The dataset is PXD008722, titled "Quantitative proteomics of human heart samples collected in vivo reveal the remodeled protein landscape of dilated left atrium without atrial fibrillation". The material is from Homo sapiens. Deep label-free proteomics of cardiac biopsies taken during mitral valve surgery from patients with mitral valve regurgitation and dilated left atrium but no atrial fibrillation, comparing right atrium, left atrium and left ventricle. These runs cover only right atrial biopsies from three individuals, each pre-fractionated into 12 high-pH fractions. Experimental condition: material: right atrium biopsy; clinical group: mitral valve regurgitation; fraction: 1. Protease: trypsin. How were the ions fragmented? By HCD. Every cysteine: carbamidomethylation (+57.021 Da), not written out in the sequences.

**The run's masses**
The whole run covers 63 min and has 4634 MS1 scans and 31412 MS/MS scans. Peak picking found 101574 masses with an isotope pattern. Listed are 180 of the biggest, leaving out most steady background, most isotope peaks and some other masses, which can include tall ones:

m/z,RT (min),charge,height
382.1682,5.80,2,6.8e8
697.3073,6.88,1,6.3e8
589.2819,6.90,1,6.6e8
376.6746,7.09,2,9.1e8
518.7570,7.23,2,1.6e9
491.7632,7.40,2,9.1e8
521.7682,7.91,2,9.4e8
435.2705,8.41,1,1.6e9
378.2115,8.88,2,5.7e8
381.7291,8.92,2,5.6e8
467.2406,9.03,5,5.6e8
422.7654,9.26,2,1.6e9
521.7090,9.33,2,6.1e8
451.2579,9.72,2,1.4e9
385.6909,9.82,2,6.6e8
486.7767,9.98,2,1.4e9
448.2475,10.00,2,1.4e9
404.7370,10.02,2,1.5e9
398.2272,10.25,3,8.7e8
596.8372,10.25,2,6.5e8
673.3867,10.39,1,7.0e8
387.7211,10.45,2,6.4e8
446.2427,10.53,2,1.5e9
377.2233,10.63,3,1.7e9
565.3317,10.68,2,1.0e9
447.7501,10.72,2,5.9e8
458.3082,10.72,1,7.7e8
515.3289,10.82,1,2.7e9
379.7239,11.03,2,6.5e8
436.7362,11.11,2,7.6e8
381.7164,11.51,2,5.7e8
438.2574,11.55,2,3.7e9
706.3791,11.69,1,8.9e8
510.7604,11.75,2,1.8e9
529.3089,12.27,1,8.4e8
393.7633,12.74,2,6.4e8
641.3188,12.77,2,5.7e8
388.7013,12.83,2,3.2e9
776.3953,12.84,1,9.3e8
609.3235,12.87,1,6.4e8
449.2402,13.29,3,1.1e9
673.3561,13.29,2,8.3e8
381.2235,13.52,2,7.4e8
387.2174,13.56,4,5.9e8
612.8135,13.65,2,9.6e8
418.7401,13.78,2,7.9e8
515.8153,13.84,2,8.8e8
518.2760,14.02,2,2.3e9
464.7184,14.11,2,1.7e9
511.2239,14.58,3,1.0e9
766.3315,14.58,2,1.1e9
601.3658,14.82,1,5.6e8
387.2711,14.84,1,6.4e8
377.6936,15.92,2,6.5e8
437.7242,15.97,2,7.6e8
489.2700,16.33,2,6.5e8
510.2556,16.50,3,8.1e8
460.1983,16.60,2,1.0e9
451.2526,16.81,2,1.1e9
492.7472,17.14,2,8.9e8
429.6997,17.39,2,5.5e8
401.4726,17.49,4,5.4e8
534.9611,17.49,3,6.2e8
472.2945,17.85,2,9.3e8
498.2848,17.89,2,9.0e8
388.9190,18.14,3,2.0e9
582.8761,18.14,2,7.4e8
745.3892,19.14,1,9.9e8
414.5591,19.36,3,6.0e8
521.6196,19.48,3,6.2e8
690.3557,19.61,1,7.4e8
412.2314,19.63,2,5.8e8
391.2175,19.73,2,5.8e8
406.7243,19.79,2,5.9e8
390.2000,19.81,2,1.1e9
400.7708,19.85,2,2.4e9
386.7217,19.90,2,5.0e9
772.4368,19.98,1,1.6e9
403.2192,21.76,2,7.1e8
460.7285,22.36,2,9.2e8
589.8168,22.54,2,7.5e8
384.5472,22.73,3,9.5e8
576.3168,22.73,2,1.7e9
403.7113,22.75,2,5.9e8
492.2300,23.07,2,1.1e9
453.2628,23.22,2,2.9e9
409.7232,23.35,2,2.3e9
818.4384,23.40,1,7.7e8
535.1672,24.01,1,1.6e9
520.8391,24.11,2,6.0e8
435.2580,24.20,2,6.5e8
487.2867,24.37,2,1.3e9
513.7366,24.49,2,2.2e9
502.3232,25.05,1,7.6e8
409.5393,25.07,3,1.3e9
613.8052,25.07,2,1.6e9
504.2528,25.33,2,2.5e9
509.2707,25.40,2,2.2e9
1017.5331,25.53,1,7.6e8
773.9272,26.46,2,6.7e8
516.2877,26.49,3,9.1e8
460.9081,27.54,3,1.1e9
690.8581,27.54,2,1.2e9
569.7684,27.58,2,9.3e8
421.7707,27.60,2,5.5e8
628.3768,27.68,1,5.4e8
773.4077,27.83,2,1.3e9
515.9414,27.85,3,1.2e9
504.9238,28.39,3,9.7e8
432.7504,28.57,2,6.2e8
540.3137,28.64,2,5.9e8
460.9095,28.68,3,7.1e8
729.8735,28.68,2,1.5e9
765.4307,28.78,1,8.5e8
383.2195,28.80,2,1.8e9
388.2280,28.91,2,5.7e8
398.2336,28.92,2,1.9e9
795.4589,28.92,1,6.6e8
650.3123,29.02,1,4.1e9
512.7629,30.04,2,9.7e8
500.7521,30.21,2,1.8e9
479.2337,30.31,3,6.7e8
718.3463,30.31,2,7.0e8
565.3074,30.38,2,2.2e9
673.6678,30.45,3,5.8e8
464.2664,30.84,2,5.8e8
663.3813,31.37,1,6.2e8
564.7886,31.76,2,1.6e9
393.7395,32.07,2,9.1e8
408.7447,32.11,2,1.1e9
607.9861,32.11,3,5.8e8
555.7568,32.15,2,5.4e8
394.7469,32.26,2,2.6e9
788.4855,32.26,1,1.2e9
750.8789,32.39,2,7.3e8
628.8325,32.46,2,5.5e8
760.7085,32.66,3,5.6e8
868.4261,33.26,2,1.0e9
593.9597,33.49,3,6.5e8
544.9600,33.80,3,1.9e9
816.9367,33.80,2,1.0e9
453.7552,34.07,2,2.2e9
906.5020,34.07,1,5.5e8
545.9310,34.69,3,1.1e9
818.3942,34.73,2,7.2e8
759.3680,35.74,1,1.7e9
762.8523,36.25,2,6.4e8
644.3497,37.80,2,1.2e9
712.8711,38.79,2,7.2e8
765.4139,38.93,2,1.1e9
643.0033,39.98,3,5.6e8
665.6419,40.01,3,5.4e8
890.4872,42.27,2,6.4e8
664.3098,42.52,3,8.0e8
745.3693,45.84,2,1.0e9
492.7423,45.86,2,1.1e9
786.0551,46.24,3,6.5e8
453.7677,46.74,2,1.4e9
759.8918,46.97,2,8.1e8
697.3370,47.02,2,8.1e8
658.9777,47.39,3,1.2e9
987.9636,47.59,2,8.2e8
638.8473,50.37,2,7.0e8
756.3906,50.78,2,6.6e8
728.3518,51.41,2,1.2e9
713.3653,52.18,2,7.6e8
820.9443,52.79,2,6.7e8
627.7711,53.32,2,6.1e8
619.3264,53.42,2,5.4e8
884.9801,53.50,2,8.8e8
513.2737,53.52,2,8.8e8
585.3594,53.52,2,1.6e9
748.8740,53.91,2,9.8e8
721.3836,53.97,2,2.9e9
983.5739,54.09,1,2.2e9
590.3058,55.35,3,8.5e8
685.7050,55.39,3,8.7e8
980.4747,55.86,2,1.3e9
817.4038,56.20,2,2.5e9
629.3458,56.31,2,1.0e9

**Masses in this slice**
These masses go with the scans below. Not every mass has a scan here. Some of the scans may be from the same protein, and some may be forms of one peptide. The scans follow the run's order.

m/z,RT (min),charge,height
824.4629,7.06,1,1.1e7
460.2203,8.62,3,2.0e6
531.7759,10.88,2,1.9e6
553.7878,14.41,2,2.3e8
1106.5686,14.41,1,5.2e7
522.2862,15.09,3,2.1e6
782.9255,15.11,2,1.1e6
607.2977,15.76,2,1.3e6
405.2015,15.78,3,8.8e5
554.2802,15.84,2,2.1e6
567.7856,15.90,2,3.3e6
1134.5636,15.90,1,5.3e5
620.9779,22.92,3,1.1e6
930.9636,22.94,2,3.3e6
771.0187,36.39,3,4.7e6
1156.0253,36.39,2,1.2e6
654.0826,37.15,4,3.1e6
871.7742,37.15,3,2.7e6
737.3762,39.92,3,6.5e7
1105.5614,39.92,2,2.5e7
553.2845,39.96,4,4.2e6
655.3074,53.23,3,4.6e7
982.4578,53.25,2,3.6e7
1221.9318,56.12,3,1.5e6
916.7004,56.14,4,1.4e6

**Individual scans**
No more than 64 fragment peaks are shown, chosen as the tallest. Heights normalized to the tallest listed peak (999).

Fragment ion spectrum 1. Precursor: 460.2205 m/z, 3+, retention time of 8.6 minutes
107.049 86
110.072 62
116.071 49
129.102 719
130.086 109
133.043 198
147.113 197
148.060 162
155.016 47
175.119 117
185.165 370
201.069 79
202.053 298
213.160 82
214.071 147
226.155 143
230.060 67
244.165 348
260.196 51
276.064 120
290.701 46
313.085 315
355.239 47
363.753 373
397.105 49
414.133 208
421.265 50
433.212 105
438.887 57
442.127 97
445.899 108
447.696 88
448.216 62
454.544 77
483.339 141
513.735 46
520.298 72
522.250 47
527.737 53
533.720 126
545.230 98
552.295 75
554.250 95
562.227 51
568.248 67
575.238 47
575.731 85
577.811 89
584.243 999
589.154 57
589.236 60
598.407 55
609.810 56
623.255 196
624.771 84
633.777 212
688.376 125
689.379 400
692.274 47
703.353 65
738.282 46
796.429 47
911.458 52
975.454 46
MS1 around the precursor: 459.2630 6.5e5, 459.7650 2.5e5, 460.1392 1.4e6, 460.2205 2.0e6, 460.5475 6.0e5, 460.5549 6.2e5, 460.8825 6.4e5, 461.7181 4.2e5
Matched peaks: 129.102 = y1-18 | 130.086 = y1-17 | 133.043 = a1 | 147.113 = y1 | 226.155 = y2-18 | 244.165 = y2 | 276.064 = b2 | 355.239 = y6-17^2+ | 363.753 = y6^2+ | 421.265 = y7^2+ | 438.887 = precursor-64^3+ | 454.544 = precursor-17^3+ | 483.339 = KRVV internal | 520.298 = y9-64^2+ | 552.295 = y9^2+ | 568.248 = b9^2+ | 577.811 = y10-64^2+ | 589.154 = b5-64 | 598.407 = y5 | 609.810 = y10^2+
Interpretation: CDM(ox)DDKRVVPK [very high]
Source protein: Ras-related protein Rab-10 (RAB10, P61026)

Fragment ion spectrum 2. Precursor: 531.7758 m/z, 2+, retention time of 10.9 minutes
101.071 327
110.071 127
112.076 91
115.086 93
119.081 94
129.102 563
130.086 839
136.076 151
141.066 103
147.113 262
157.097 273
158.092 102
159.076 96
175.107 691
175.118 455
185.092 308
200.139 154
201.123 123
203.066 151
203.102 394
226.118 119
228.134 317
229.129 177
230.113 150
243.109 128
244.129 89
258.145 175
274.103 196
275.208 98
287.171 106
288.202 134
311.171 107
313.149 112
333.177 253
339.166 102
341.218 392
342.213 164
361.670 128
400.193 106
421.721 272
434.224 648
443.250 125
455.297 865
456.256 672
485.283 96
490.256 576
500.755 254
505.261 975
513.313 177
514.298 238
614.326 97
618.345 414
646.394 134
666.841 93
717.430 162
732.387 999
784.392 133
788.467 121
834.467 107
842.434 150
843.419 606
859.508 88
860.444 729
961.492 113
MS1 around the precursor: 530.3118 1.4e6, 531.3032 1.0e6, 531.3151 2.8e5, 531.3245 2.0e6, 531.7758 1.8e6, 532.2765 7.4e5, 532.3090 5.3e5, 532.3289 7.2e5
Matched peaks: 101.071 = imm Q | 129.102 = y1-18 | 130.086 = y1-17 | 141.066 = TG-18 internal | 147.113 = y1 | 159.076 = TG internal | 175.107 = a2 | 185.092 = b2-18 | 200.139 = NI-28 internal | 203.102 = b2 | 228.134 = NI internal | 230.113 = TQ internal | 243.109 = QN internal | 244.129 = y5-18^2+ | 258.145 = y2-18 | 313.149 = b3-18 | 333.177 = y3 | 421.721 = y8-18^2+ | 434.224 = y4 | 505.261 = y5 | 618.345 = y6 | 732.387 = y7 | 842.434 = y8-18 | 843.419 = y8-17 | 860.444 = y8 | 961.492 = y9
Interpretation: TTQNIATGT(fo)K [high] / TTQNIAT(fo)GTK [very low]
Localization is not certain.
Source protein: Perilipin-4 (PLIN4, Q96Q06)

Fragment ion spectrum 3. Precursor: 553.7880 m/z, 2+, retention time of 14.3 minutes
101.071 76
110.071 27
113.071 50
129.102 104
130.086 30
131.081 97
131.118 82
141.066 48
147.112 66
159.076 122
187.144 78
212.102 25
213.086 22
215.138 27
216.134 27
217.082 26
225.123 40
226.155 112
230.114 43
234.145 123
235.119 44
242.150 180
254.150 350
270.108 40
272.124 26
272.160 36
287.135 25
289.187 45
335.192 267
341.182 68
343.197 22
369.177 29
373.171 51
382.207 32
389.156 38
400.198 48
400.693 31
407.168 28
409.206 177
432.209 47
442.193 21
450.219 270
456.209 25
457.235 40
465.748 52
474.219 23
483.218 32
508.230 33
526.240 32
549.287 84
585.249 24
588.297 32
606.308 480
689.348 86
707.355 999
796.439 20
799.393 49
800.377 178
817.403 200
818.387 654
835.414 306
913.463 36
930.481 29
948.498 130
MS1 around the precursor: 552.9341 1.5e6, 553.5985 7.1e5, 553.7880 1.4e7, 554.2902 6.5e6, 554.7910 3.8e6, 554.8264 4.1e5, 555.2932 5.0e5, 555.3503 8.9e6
Matched peaks: 101.071 = imm Q | 129.102 = y1-18 | 130.086 = y1-17 | 131.081 = a2 | 141.066 = b2-18 | 147.112 = y1 | 159.076 = b2 | 187.144 = TI-28 internal | 212.102 = QT-18 internal | 215.138 = TI internal | 216.134 = y2-18 | 217.082 = DT internal | 230.114 = QT internal | 234.145 = y2 | 242.150 = IQ internal | 254.150 = b3-18 | 272.124 = GVD internal | 272.160 = b3 | 287.135 = QTG internal | 335.192 = y3 | 343.197 = TIQ internal | 373.171 = TGVD internal | 382.207 = b4-18 | 409.206 = y8-18^2+ | 432.209 = y4-18 | 450.219 = y4 | 465.748 = y9-18^2+ | 549.287 = y5 | 588.297 = y6-18 | 606.308 = y6 | 689.348 = y7-18 | 707.355 = y7 | 817.403 = y8-18 | 818.387 = y8-17 | 835.414 = y8 | 930.481 = y9-18 | 948.498 = y9
Interpretation: GTIQTGVDTSK [very high]
Source protein: Perilipin-4 (PLIN4, Q96Q06)

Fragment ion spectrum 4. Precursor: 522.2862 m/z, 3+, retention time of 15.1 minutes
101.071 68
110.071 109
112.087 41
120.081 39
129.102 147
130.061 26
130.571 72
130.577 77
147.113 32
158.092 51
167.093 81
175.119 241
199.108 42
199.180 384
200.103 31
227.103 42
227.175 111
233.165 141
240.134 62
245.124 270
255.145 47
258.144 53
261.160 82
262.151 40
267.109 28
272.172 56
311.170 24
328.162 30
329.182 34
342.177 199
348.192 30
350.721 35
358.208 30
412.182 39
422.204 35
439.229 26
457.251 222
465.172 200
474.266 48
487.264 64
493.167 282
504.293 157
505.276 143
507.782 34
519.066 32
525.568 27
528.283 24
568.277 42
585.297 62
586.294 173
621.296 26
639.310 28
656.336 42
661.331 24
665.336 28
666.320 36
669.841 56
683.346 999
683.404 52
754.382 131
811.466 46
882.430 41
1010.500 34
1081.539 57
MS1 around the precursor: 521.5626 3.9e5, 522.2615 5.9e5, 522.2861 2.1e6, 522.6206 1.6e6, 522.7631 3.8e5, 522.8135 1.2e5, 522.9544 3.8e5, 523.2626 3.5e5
Matched peaks: 101.071 = imm Q | 112.087 = imm R-17 | 158.092 = y1-17 | 175.119 = y1 | 199.108 = PE-28 internal | 199.180 = a2 | 200.103 = AQ internal | 227.103 = PE internal | 227.175 = b2 | 240.134 = EK-18 internal | 255.145 = y2-17 | 258.144 = EK internal | 272.172 = y2 | 311.170 = EKA-18 internal | 328.162 = AQQ internal | 329.182 = EKA internal | 342.177 = y6^2+ | 412.182 = PEGQ internal | 457.251 = y4 | 568.277 = y5-18 | 586.294 = y5 | 661.331 = y12-17^2+ | 665.336 = y6-18 | 666.320 = y6-17 | 669.841 = y12^2+ | 683.346 = y6 | 683.404 = b6 | 754.382 = y7 | 811.466 = b7 | 1010.500 = y9 | 1081.539 = y10
Interpretation: LIEKAQQAPEGQPR [very high]
Source protein: Perilipin-4 (PLIN4, Q96Q06)

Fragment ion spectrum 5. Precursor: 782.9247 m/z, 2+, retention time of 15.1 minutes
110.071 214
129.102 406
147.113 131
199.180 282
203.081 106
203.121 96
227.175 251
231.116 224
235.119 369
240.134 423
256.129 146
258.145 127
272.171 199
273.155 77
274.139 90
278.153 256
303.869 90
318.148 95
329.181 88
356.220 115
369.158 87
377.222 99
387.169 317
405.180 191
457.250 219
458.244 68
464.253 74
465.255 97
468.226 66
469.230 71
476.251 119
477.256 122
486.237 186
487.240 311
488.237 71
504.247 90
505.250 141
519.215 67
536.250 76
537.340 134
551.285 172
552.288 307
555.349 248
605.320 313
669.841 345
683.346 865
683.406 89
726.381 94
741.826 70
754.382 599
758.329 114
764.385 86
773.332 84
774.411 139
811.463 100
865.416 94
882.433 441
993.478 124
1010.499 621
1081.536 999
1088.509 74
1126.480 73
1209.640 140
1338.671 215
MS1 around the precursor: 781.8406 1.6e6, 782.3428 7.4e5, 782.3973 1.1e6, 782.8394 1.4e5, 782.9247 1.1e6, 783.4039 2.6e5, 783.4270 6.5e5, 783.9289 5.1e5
Same neutral mass as scan 4, at another charge and at about the same time. Shared peaks include scan 4's b7, y2, y4, y6, y7, y9, y10 and y12^2+.
Matched peaks: 199.180 = a2 | 227.175 = b2 | 240.134 = EK-18 internal | 258.145 = EK internal | 272.171 = y2 | 329.181 = EKA internal | 356.220 = b3 | 457.250 = y4 | 537.340 = b5-18 | 555.349 = b5 | 605.320 = y11^2+ | 669.841 = y12^2+ | 683.346 = y6 | 683.406 = b6 | 726.381 = y13^2+ | 754.382 = y7 | 774.411 = precursor-17^2+ | 811.463 = b7 | 865.416 = y8-17 | 882.433 = y8 | 993.478 = y9-17 | 1010.499 = y9 | 1081.536 = y10 | 1209.640 = y11 | 1338.671 = y12
Interpretation: LIEKAQQAPEGQPR [very high]
Source protein: Perilipin-4 (PLIN4, Q96Q06)

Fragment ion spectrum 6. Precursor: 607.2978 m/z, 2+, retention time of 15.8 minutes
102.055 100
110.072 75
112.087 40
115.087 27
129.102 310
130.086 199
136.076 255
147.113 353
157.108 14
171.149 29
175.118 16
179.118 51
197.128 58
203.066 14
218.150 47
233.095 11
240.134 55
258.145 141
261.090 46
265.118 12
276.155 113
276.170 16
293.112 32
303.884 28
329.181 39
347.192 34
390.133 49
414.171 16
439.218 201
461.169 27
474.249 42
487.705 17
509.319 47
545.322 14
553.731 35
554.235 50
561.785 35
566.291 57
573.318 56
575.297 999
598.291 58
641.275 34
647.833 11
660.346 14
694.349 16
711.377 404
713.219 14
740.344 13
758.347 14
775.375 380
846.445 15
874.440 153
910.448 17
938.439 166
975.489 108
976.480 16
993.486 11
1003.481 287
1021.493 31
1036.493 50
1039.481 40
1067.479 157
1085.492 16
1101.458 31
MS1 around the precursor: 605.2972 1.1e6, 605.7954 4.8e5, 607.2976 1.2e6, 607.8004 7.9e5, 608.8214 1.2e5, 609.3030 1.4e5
Matched peaks: 102.055 = imm E | 112.087 = imm R-17 | 129.102 = y1-18 | 130.086 = y1-17 | 136.076 = imm Y | 147.113 = y1 | 258.145 = y2-18 | 276.155 = y2 | 439.218 = y3 | 474.249 = b4 | 509.319 = b5-64 | 545.322 = a5 | 573.318 = b5 | 575.297 = precursor-64^2+ | 598.291 = precursor-18^2+ | 641.275 = y5 | 660.346 = b6 | 711.377 = b7-64 | 740.344 = y6 | 758.347 = b7-17 | 775.375 = b7 | 874.440 = b8-64 | 910.448 = y8 | 938.439 = b8 | 993.486 = y9-64 | 1003.481 = b9-64 | 1039.481 = y9-18 | 1067.479 = b9
Interpretation: RM(ox)GIVSDYEK [very high]
Source protein: Ubiquitin-like modifier-activating enzyme 5 (UBA5, Q9GZZ9)

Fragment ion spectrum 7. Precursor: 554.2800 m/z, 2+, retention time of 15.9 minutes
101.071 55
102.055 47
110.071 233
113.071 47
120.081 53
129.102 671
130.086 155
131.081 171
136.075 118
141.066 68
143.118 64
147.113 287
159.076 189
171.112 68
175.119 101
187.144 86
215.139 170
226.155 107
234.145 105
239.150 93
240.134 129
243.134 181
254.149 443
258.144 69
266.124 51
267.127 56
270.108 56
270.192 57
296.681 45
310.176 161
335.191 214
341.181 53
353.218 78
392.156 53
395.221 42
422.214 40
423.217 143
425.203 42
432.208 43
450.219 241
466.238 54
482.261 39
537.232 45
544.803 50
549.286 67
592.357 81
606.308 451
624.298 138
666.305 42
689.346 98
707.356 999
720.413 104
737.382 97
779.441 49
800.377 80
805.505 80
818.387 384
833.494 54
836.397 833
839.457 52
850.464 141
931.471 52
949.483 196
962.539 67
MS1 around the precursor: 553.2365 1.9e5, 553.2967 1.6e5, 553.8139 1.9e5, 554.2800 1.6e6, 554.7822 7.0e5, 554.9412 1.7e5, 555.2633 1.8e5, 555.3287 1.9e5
Compared with scan 3, the neutral mass is about 0.98 Da heavier. Recurring here: scan 3's b2, y1, y2, y3, y4, y5, y6 and y7. Shifted by that mass: that scan's y8 to 836.397, y9 to 949.483.
Matched peaks: 129.102 = y1-18 | 130.086 = y1-17 | 131.081 = a2 | 141.066 = b2-18 | 147.113 = y1 | 159.076 = b2 | 187.144 = TI-28 internal | 215.139 = TI internal | 234.145 = y2 | 240.134 = TGV-18 internal | 243.134 = IQ(deam) internal | 254.149 = b3-18 | 258.144 = TGV internal | 335.191 = y3 | 432.208 = y4-18 | 450.219 = y4 | 466.238 = y9-18^2+ | 549.286 = y5 | 606.308 = y6 | 689.346 = y7-18 | 707.356 = y7 | 818.387 = y8-18 | 836.397 = y8 | 931.471 = y9-18 | 949.483 = y9
Interpretation: GTIQ(deam)TGVDTSK [very high]
Source protein: Perilipin-4 (PLIN4, Q96Q06)

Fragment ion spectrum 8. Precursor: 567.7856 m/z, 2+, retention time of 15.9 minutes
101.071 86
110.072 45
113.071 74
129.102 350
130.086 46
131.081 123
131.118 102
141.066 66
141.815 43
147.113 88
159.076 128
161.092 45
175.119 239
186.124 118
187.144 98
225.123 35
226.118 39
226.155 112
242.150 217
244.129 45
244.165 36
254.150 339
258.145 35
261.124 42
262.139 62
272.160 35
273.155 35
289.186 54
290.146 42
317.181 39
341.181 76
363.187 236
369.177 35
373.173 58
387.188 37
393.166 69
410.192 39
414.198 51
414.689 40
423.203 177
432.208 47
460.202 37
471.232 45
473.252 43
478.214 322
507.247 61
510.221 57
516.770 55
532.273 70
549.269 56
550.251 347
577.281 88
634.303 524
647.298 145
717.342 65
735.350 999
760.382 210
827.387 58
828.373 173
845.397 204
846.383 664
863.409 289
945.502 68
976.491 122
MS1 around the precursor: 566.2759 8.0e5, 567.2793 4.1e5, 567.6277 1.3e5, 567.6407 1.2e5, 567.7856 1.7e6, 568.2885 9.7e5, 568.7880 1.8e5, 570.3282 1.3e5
Against scan 3, the neutral mass is about 28.00 Da heavier. Shared peaks include scan 3's b2, b3 and y1. Shifted by that mass: scan 3's y2 to 262.139, y3 to 363.187, y4 to 478.214, y5 to 577.281, y6 to 634.303.
Matched peaks: 101.071 = imm Q | 129.102 = y1-18 | 130.086 = y1-17 | 131.081 = a2 | 141.066 = b2-18 | 147.113 = y1 | 159.076 = b2 | 242.150 = IQ internal | 244.129 = y2-18 | 244.165 = a3 | 254.150 = b3-18 | 258.145 = TGV internal | 262.139 = y2 | 272.160 = b3 | 363.187 = y3 | 373.173 = TGVD internal | 423.203 = y8-18^2+ | 432.208 = y8^2+ | 460.202 = y4-18 | 478.214 = y4 | 577.281 = y5 | 634.303 = y6 | 717.342 = y7-18 | 735.350 = y7 | 845.397 = y8-18 | 846.383 = y8-17 | 863.409 = y8 | 976.491 = y9
Interpretation: GTIQTGVDTS(fo)K [high]
Source protein: Perilipin-4 (PLIN4, Q96Q06)

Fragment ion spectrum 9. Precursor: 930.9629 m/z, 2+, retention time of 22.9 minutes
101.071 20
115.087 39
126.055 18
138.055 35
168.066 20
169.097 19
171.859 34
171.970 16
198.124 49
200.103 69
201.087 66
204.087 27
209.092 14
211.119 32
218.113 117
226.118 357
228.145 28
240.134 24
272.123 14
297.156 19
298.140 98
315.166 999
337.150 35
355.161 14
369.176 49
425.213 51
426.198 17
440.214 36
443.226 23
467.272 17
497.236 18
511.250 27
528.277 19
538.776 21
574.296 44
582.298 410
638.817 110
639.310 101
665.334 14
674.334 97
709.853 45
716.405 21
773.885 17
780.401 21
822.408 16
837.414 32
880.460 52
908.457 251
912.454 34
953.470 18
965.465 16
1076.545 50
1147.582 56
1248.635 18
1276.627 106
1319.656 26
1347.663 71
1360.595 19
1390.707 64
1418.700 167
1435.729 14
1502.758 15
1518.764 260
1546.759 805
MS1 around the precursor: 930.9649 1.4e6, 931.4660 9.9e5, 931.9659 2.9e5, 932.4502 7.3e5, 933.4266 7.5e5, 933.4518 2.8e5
Matched peaks: 101.071 = imm Q | 169.097 = PA internal | 198.124 = QP-28 internal | 200.103 = y2-18 | 201.087 = y2-17 | 211.119 = b2-17 | 218.113 = y2 | 226.118 = QP internal | 228.145 = b2 | 240.134 = PAA internal | 272.123 = AAE internal | 297.156 = y3-18 | 298.140 = y3-17 | 315.166 = y3 | 355.161 = PAAD internal | 369.176 = PAAE internal | 425.213 = y4-18 | 426.198 = y4-17 | 440.214 = PAAEA internal | 443.226 = y4 | 467.272 = b5 | 497.236 = y5-17 | 511.250 = PAAEAA internal | 538.776 = b12^2+ | 574.296 = b13^2+ | 582.298 = b6 | 638.817 = b14^2+ | 665.334 = b15-18^2+ | 674.334 = b15^2+ | 709.853 = b16^2+ | 773.885 = b17^2+ | 780.401 = b8 | 822.408 = b18^2+ | 837.414 = b9 | 880.460 = a10 | 908.457 = b10 | 953.470 = y10 | 1076.545 = b12 | 1147.582 = b13 | 1248.635 = a14 | 1276.627 = b14 | 1347.663 = b15 | 1390.707 = a16 | 1418.700 = b16 | 1518.764 = a17 | 1546.759 = b17
Interpretation: ARPAADPTGAPAAEAAQPQA [very high]
Source protein: Perilipin-4 (PLIN4, Q96Q06)

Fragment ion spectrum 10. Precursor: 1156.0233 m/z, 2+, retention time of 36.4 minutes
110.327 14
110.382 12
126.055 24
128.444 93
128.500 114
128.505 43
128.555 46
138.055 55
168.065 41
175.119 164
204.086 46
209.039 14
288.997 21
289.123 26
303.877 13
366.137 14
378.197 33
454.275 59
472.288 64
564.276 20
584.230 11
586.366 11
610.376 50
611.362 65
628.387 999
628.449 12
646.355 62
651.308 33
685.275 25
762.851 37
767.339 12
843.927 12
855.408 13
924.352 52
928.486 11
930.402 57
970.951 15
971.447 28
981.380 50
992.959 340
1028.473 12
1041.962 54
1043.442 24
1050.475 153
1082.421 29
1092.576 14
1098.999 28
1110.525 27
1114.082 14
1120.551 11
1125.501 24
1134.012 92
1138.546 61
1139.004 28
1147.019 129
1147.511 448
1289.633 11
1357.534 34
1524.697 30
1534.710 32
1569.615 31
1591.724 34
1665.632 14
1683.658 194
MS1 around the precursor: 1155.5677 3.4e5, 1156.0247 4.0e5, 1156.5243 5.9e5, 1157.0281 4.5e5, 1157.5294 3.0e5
Matched peaks: 175.119 = y1 | 454.275 = PTVR internal | 584.230 = b6-18 | 610.376 = y5-18 | 611.362 = y5-17 | 628.387 = y5 | 685.275 = b7-18 | 855.408 = y14^2+ | 928.486 = y8-17 | 992.959 = y17^2+ | 1041.962 = y18-17^2+ | 1043.442 = b10 | 1050.475 = y18^2+ | 1098.999 = y19^2+ | 1147.019 = precursor-18^2+ | 1147.511 = precursor-17^2+ | 1534.710 = y12-17 | 1591.724 = y13-17 | 1683.658 = b15
Interpretation: NPDSSTTGPWCYTTDPTVRR [high]
Source protein: Prothrombin (F2, P00734)

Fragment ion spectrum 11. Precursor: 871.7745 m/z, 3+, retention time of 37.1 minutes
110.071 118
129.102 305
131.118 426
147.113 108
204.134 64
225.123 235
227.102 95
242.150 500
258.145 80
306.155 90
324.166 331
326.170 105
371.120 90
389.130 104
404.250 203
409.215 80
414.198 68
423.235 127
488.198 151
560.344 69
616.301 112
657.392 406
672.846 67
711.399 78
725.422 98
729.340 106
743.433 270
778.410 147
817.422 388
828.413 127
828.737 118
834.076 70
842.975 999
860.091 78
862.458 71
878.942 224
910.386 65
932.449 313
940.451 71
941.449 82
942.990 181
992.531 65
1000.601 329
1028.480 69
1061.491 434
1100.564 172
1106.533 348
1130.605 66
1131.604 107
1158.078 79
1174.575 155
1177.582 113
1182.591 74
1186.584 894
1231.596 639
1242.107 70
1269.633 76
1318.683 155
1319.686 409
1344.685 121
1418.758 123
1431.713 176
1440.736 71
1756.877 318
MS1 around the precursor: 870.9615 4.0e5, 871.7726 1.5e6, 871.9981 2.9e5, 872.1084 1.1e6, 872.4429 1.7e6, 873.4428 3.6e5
Matched peaks: 129.102 = y1-18 | 147.113 = y1 | 225.123 = b2-17 | 227.102 = PE internal | 242.150 = b2 | 258.145 = y2-18 | 326.170 = PEV internal | 389.130 = GDSE internal | 404.250 = y3 | 409.215 = y7^2+ | 414.198 = b4 | 560.344 = y5 | 616.301 = y11^2+ | 657.392 = y6 | 672.846 = y12^2+ | 729.340 = b7 | 817.422 = y7 | 834.076 = y23^3+ | 878.942 = y16^2+ | 932.449 = y8 | 942.990 = y17^2+ | 992.531 = y18^2+ | 1061.491 = y9 | 1100.564 = y20^2+ | 1158.078 = y21^2+ | 1174.575 = y10 | 1177.582 = y22-18^2+ | 1182.591 = b11 | 1186.584 = y22^2+ | 1231.596 = y11 | 1242.107 = y23-17^2+ | 1269.633 = b12 | 1344.685 = y12 | 1431.713 = y13 | 1756.877 = y16
Interpretation: LQGDSEVKPEVSLGLEDCPGVKEK [very high]
Source protein: Armadillo repeat-containing X-linked protein 1 (ARMCX1, Q9P291)
Probably co-isolated: VSHVSTGGGASLELLEGK, charge 2, m/z 870.96; its peaks: 204.134 = y2 | 324.166 = b3 | 423.235 = b4 | 940.451 = b11 | 1130.605 = y12 | 1318.683 = y14

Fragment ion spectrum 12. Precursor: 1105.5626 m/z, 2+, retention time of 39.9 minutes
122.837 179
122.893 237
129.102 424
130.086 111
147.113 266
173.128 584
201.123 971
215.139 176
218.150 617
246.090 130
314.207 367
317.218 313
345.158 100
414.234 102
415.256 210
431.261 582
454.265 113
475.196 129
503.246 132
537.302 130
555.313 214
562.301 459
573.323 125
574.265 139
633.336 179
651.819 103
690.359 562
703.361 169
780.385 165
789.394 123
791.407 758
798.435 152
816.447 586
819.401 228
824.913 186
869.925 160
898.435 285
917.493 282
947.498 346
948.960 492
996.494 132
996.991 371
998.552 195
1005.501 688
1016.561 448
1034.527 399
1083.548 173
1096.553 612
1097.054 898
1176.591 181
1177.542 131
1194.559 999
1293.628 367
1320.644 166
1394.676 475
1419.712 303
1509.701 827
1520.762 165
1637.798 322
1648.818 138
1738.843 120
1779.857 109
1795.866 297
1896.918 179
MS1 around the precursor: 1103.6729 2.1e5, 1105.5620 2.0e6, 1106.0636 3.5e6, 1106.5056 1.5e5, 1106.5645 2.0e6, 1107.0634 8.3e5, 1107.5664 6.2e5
Matched peaks: 129.102 = y1-18 | 130.086 = y1-17 | 147.113 = y1 | 173.128 = a2 | 201.123 = b2 | 215.139 = LT internal | 218.150 = y2 | 246.090 = MN internal | 314.207 = b3 | 317.218 = y3 | 345.158 = MNV internal | 414.234 = y4-17 | 415.256 = b4 | 431.261 = y4 | 454.265 = b5-18 | 555.313 = b6-18 | 562.301 = y5 | 573.323 = b6 | 633.336 = y6 | 651.819 = b13-18^2+ | 690.359 = y7 | 780.385 = b16-18^2+ | 789.394 = b16^2+ | 791.407 = y8 | 798.435 = b8-18 | 816.447 = b8 | 819.401 = y16^2+ | 824.913 = b17^2+ | 869.925 = y17^2+ | 898.435 = y18^2+ | 917.493 = b9 | 947.498 = y10 | 948.960 = y19^2+ | 996.494 = y20-18^2+ | 996.991 = b20^2+ | 998.552 = b10-18 | 1005.501 = y20^2+ | 1016.561 = b10 | 1034.527 = y11 | 1096.553 = precursor-18^2+ | 1097.054 = precursor-17^2+ | 1176.591 = b11 | 1177.542 = y12-17 | 1194.559 = y12 | 1293.628 = y13 | 1320.644 = b13 | 1394.676 = y14 | 1419.712 = b14 | 1509.701 = y15 | 1520.762 = b15 | 1637.798 = y16 | 1648.818 = b17 | 1738.843 = y17 | 1779.857 = b18 | 1795.866 = y18 | 1896.918 = y19
Interpretation: TVLTGTKDTVCSGVTGAMNVAK [very high]
Source protein: Perilipin-4 (PLIN4, Q96Q06)

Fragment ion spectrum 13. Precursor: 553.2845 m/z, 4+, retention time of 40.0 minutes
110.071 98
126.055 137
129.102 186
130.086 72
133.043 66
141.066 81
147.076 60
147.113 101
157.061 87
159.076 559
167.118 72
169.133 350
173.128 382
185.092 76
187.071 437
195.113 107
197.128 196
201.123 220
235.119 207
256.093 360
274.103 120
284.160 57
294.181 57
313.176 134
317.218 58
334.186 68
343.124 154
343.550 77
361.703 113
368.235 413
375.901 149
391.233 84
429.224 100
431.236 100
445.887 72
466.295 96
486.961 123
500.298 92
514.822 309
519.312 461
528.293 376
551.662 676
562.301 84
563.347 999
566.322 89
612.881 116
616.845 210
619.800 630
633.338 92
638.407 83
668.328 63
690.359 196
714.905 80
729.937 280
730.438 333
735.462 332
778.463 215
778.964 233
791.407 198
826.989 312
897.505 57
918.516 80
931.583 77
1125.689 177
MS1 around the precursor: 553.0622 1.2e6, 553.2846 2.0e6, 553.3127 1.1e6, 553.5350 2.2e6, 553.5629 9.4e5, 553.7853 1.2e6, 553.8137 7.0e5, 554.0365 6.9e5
Same neutral mass as scan 12, at another charge and at about the same time. Shared peaks include that scan's b2, y1, y3, y5, y6, y7 and y8.
Matched peaks: 129.102 = y1-18 | 130.086 = y1-17 | 133.043 = imm C(cam) | 147.113 = y1 | 173.128 = a2 | 201.123 = b2 | 317.218 = y3 | 562.301 = y5 | 633.338 = y6 | 690.359 = y7 | 791.407 = y8
Interpretation: TVLTGTKDTVCSGVTGAMNVAK [high]
Source protein: Perilipin-4 (PLIN4, Q96Q06)
Probably co-isolated: DASSPVPPPHVPPPVPPLRPR, charge 4, m/z 553.06; its peaks: 187.071 = b2 | 274.103 = b3 | 638.407 = y5 | 735.462 = y6 | 931.583 = y8 | 1125.689 = y10

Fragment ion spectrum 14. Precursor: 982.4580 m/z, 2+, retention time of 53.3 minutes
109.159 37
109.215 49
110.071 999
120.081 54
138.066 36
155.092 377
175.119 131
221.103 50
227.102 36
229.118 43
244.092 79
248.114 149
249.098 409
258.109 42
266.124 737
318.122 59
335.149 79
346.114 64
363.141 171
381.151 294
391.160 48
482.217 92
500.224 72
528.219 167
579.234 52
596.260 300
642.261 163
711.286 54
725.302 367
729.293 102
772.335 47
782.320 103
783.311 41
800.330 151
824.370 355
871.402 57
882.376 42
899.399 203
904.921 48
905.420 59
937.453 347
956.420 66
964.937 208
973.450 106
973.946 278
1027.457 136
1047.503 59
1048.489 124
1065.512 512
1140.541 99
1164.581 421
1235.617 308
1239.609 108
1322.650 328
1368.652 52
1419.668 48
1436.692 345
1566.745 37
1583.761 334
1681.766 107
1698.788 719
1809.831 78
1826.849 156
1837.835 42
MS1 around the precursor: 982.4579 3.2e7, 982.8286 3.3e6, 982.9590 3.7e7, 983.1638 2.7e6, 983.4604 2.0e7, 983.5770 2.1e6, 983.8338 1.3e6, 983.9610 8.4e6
Matched peaks: 110.071 = imm H | 120.081 = imm F | 175.119 = y1 | 229.118 = VE internal | 244.092 = QD internal | 248.114 = b2-18 | 249.098 = b2-17 | 266.124 = b2 | 318.122 = y2-17 | 335.149 = y2 | 363.141 = b3-18 | 381.151 = b3 | 391.160 = QDF internal | 482.217 = y3 | 500.224 = a4 | 528.219 = b4 | 579.234 = y4-17 | 596.260 = y4 | 642.261 = b5 | 711.286 = b6-18 | 725.302 = y5 | 729.293 = b6 | 772.335 = a7 | 782.320 = b7-18 | 783.311 = b7-17 | 800.330 = b7 | 824.370 = y6 | 871.402 = a8 | 882.376 = b8-17 | 899.399 = b8 | 904.921 = y15-18^2+ | 905.420 = y15-17^2+ | 937.453 = y7 | 973.450 = precursor-18^2+ | 973.946 = precursor-17^2+ | 1027.457 = b9 | 1047.503 = y8-18 | 1048.489 = y8-17 | 1065.512 = y8 | 1140.541 = b10 | 1164.581 = y9 | 1235.617 = y10 | 1239.609 = b11 | 1322.650 = y11 | 1368.652 = b12 | 1419.668 = y12-17 | 1436.692 = y12 | 1566.745 = y13-17 | 1583.761 = y13 | 1681.766 = y14-17 | 1698.788 = y14 | 1809.831 = y15-17 | 1826.849 = y15
Interpretation: HQDFNSAVQLVENFCR [very high]
Source protein: Prothrombin (F2, P00734)

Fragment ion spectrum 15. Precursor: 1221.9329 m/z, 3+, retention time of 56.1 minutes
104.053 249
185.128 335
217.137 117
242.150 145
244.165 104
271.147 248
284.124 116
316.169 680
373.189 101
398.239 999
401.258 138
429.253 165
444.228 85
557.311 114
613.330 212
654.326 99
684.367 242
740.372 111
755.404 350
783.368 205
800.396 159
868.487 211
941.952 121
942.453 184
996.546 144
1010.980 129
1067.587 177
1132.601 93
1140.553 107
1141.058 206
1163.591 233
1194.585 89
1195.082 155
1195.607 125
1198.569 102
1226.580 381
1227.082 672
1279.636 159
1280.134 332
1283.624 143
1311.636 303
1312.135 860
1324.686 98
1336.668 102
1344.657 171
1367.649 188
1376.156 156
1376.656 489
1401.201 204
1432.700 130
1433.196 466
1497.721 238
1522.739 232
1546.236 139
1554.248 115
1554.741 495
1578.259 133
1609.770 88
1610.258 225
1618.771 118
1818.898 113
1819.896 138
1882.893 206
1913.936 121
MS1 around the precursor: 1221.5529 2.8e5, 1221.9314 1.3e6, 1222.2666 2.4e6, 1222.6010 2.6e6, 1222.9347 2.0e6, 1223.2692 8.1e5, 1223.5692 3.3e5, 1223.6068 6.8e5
Matched peaks: 104.053 = imm M | 185.128 = b2 | 242.150 = LQ internal | 244.165 = y2 | 316.169 = b3 | 373.189 = MLQ internal | 398.239 = y4 | 401.258 = a4 | 429.253 = b4 | 444.228 = AMLQ internal | 557.311 = b5 | 613.330 = y6 | 654.326 = b6-17 | 684.367 = y7 | 755.404 = y8 | 783.368 = b7-17 | 800.396 = b7 | 868.487 = y9 | 941.952 = y18^2+ | 942.453 = y18^2+ 13C | 996.546 = y10 | 1067.587 = y11 | 1140.553 = y21^2+ | 1141.058 = y21^2+ 13C | 1194.585 = y23-64^2+ | 1195.082 = y23-64^2+ 13C | 1195.607 = b11-17 | 1226.580 = y23^2+ | 1227.082 = y23^2+ 13C | 1279.636 = y25-64^2+ | 1280.134 = y25-64^2+ 13C | 1311.636 = y25^2+ | 1312.135 = y25^2+ 13C | 1324.686 = y13 | 1367.649 = b13-17 | 1376.156 = y26^2+ | 1376.656 = y26^2+ 13C | 1432.700 = y27^2+ | 1554.248 = y29^2+ | 1818.898 = y18-64 | 1819.896 = y18-64 13C | 1882.893 = y18
Interpretation: LAMLQNELEGLGDIFHPM(ox)NAEEQAQLAASQPGPK [very high]
Source protein: Perilipin-4 (PLIN4, Q96Q06)

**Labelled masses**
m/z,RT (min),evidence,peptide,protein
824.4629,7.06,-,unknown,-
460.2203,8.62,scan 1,CDM(ox)DDKRVVPK,RAB10
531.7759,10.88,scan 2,TTQNIATGT(fo)K (site uncertain),PLIN4
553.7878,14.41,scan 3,GTIQTGVDTSK,PLIN4
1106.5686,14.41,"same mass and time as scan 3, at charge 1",GTIQTGVDTSK,PLIN4
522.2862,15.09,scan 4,LIEKAQQAPEGQPR,PLIN4
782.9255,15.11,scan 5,LIEKAQQAPEGQPR,PLIN4
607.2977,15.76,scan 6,RM(ox)GIVSDYEK,UBA5
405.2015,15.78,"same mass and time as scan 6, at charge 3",RM(ox)GIVSDYEK,UBA5
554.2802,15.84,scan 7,GTIQ(deam)TGVDTSK,PLIN4
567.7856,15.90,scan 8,GTIQTGVDTS(fo)K,PLIN4
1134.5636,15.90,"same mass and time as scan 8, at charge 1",GTIQTGVDTS(fo)K,PLIN4
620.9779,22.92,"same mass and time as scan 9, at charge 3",ARPAADPTGAPAAEAAQPQA,PLIN4
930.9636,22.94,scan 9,ARPAADPTGAPAAEAAQPQA,PLIN4
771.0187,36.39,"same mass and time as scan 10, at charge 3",NPDSSTTGPWCYTTDPTVRR,F2
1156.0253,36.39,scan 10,NPDSSTTGPWCYTTDPTVRR,F2
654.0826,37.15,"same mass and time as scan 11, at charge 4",LQGDSEVKPEVSLGLEDCPGVKEK,ARMCX1
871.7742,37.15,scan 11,LQGDSEVKPEVSLGLEDCPGVKEK,ARMCX1
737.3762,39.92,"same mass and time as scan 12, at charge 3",TVLTGTKDTVCSGVTGAMNVAK,PLIN4
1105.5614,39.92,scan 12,TVLTGTKDTVCSGVTGAMNVAK,PLIN4
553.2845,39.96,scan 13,TVLTGTKDTVCSGVTGAMNVAK,PLIN4
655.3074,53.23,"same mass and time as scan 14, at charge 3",HQDFNSAVQLVENFCR,F2
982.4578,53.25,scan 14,HQDFNSAVQLVENFCR,F2
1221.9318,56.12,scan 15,LAMLQNELEGLGDIFHPM(ox)NAEEQAQLAASQPGPK,PLIN4
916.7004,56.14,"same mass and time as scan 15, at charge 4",LAMLQNELEGLGDIFHPM(ox)NAEEQAQLAASQPGPK,PLIN4

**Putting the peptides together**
- Scans 2, 3, 4, 5, 7, 8, 9, 12, 13 and 15: 6 peptides of Perilipin-4 (PLIN4, Q96Q06). These scans cover residues 45-64, 262-294, 424-433, 1149-1182 and 1234-1247 of its 1371 residues.
- Scans 10 and 14: 2 peptides of Prothrombin (F2, P00734). These scans cover residues 159-178 and 248-263 of its 622 residues.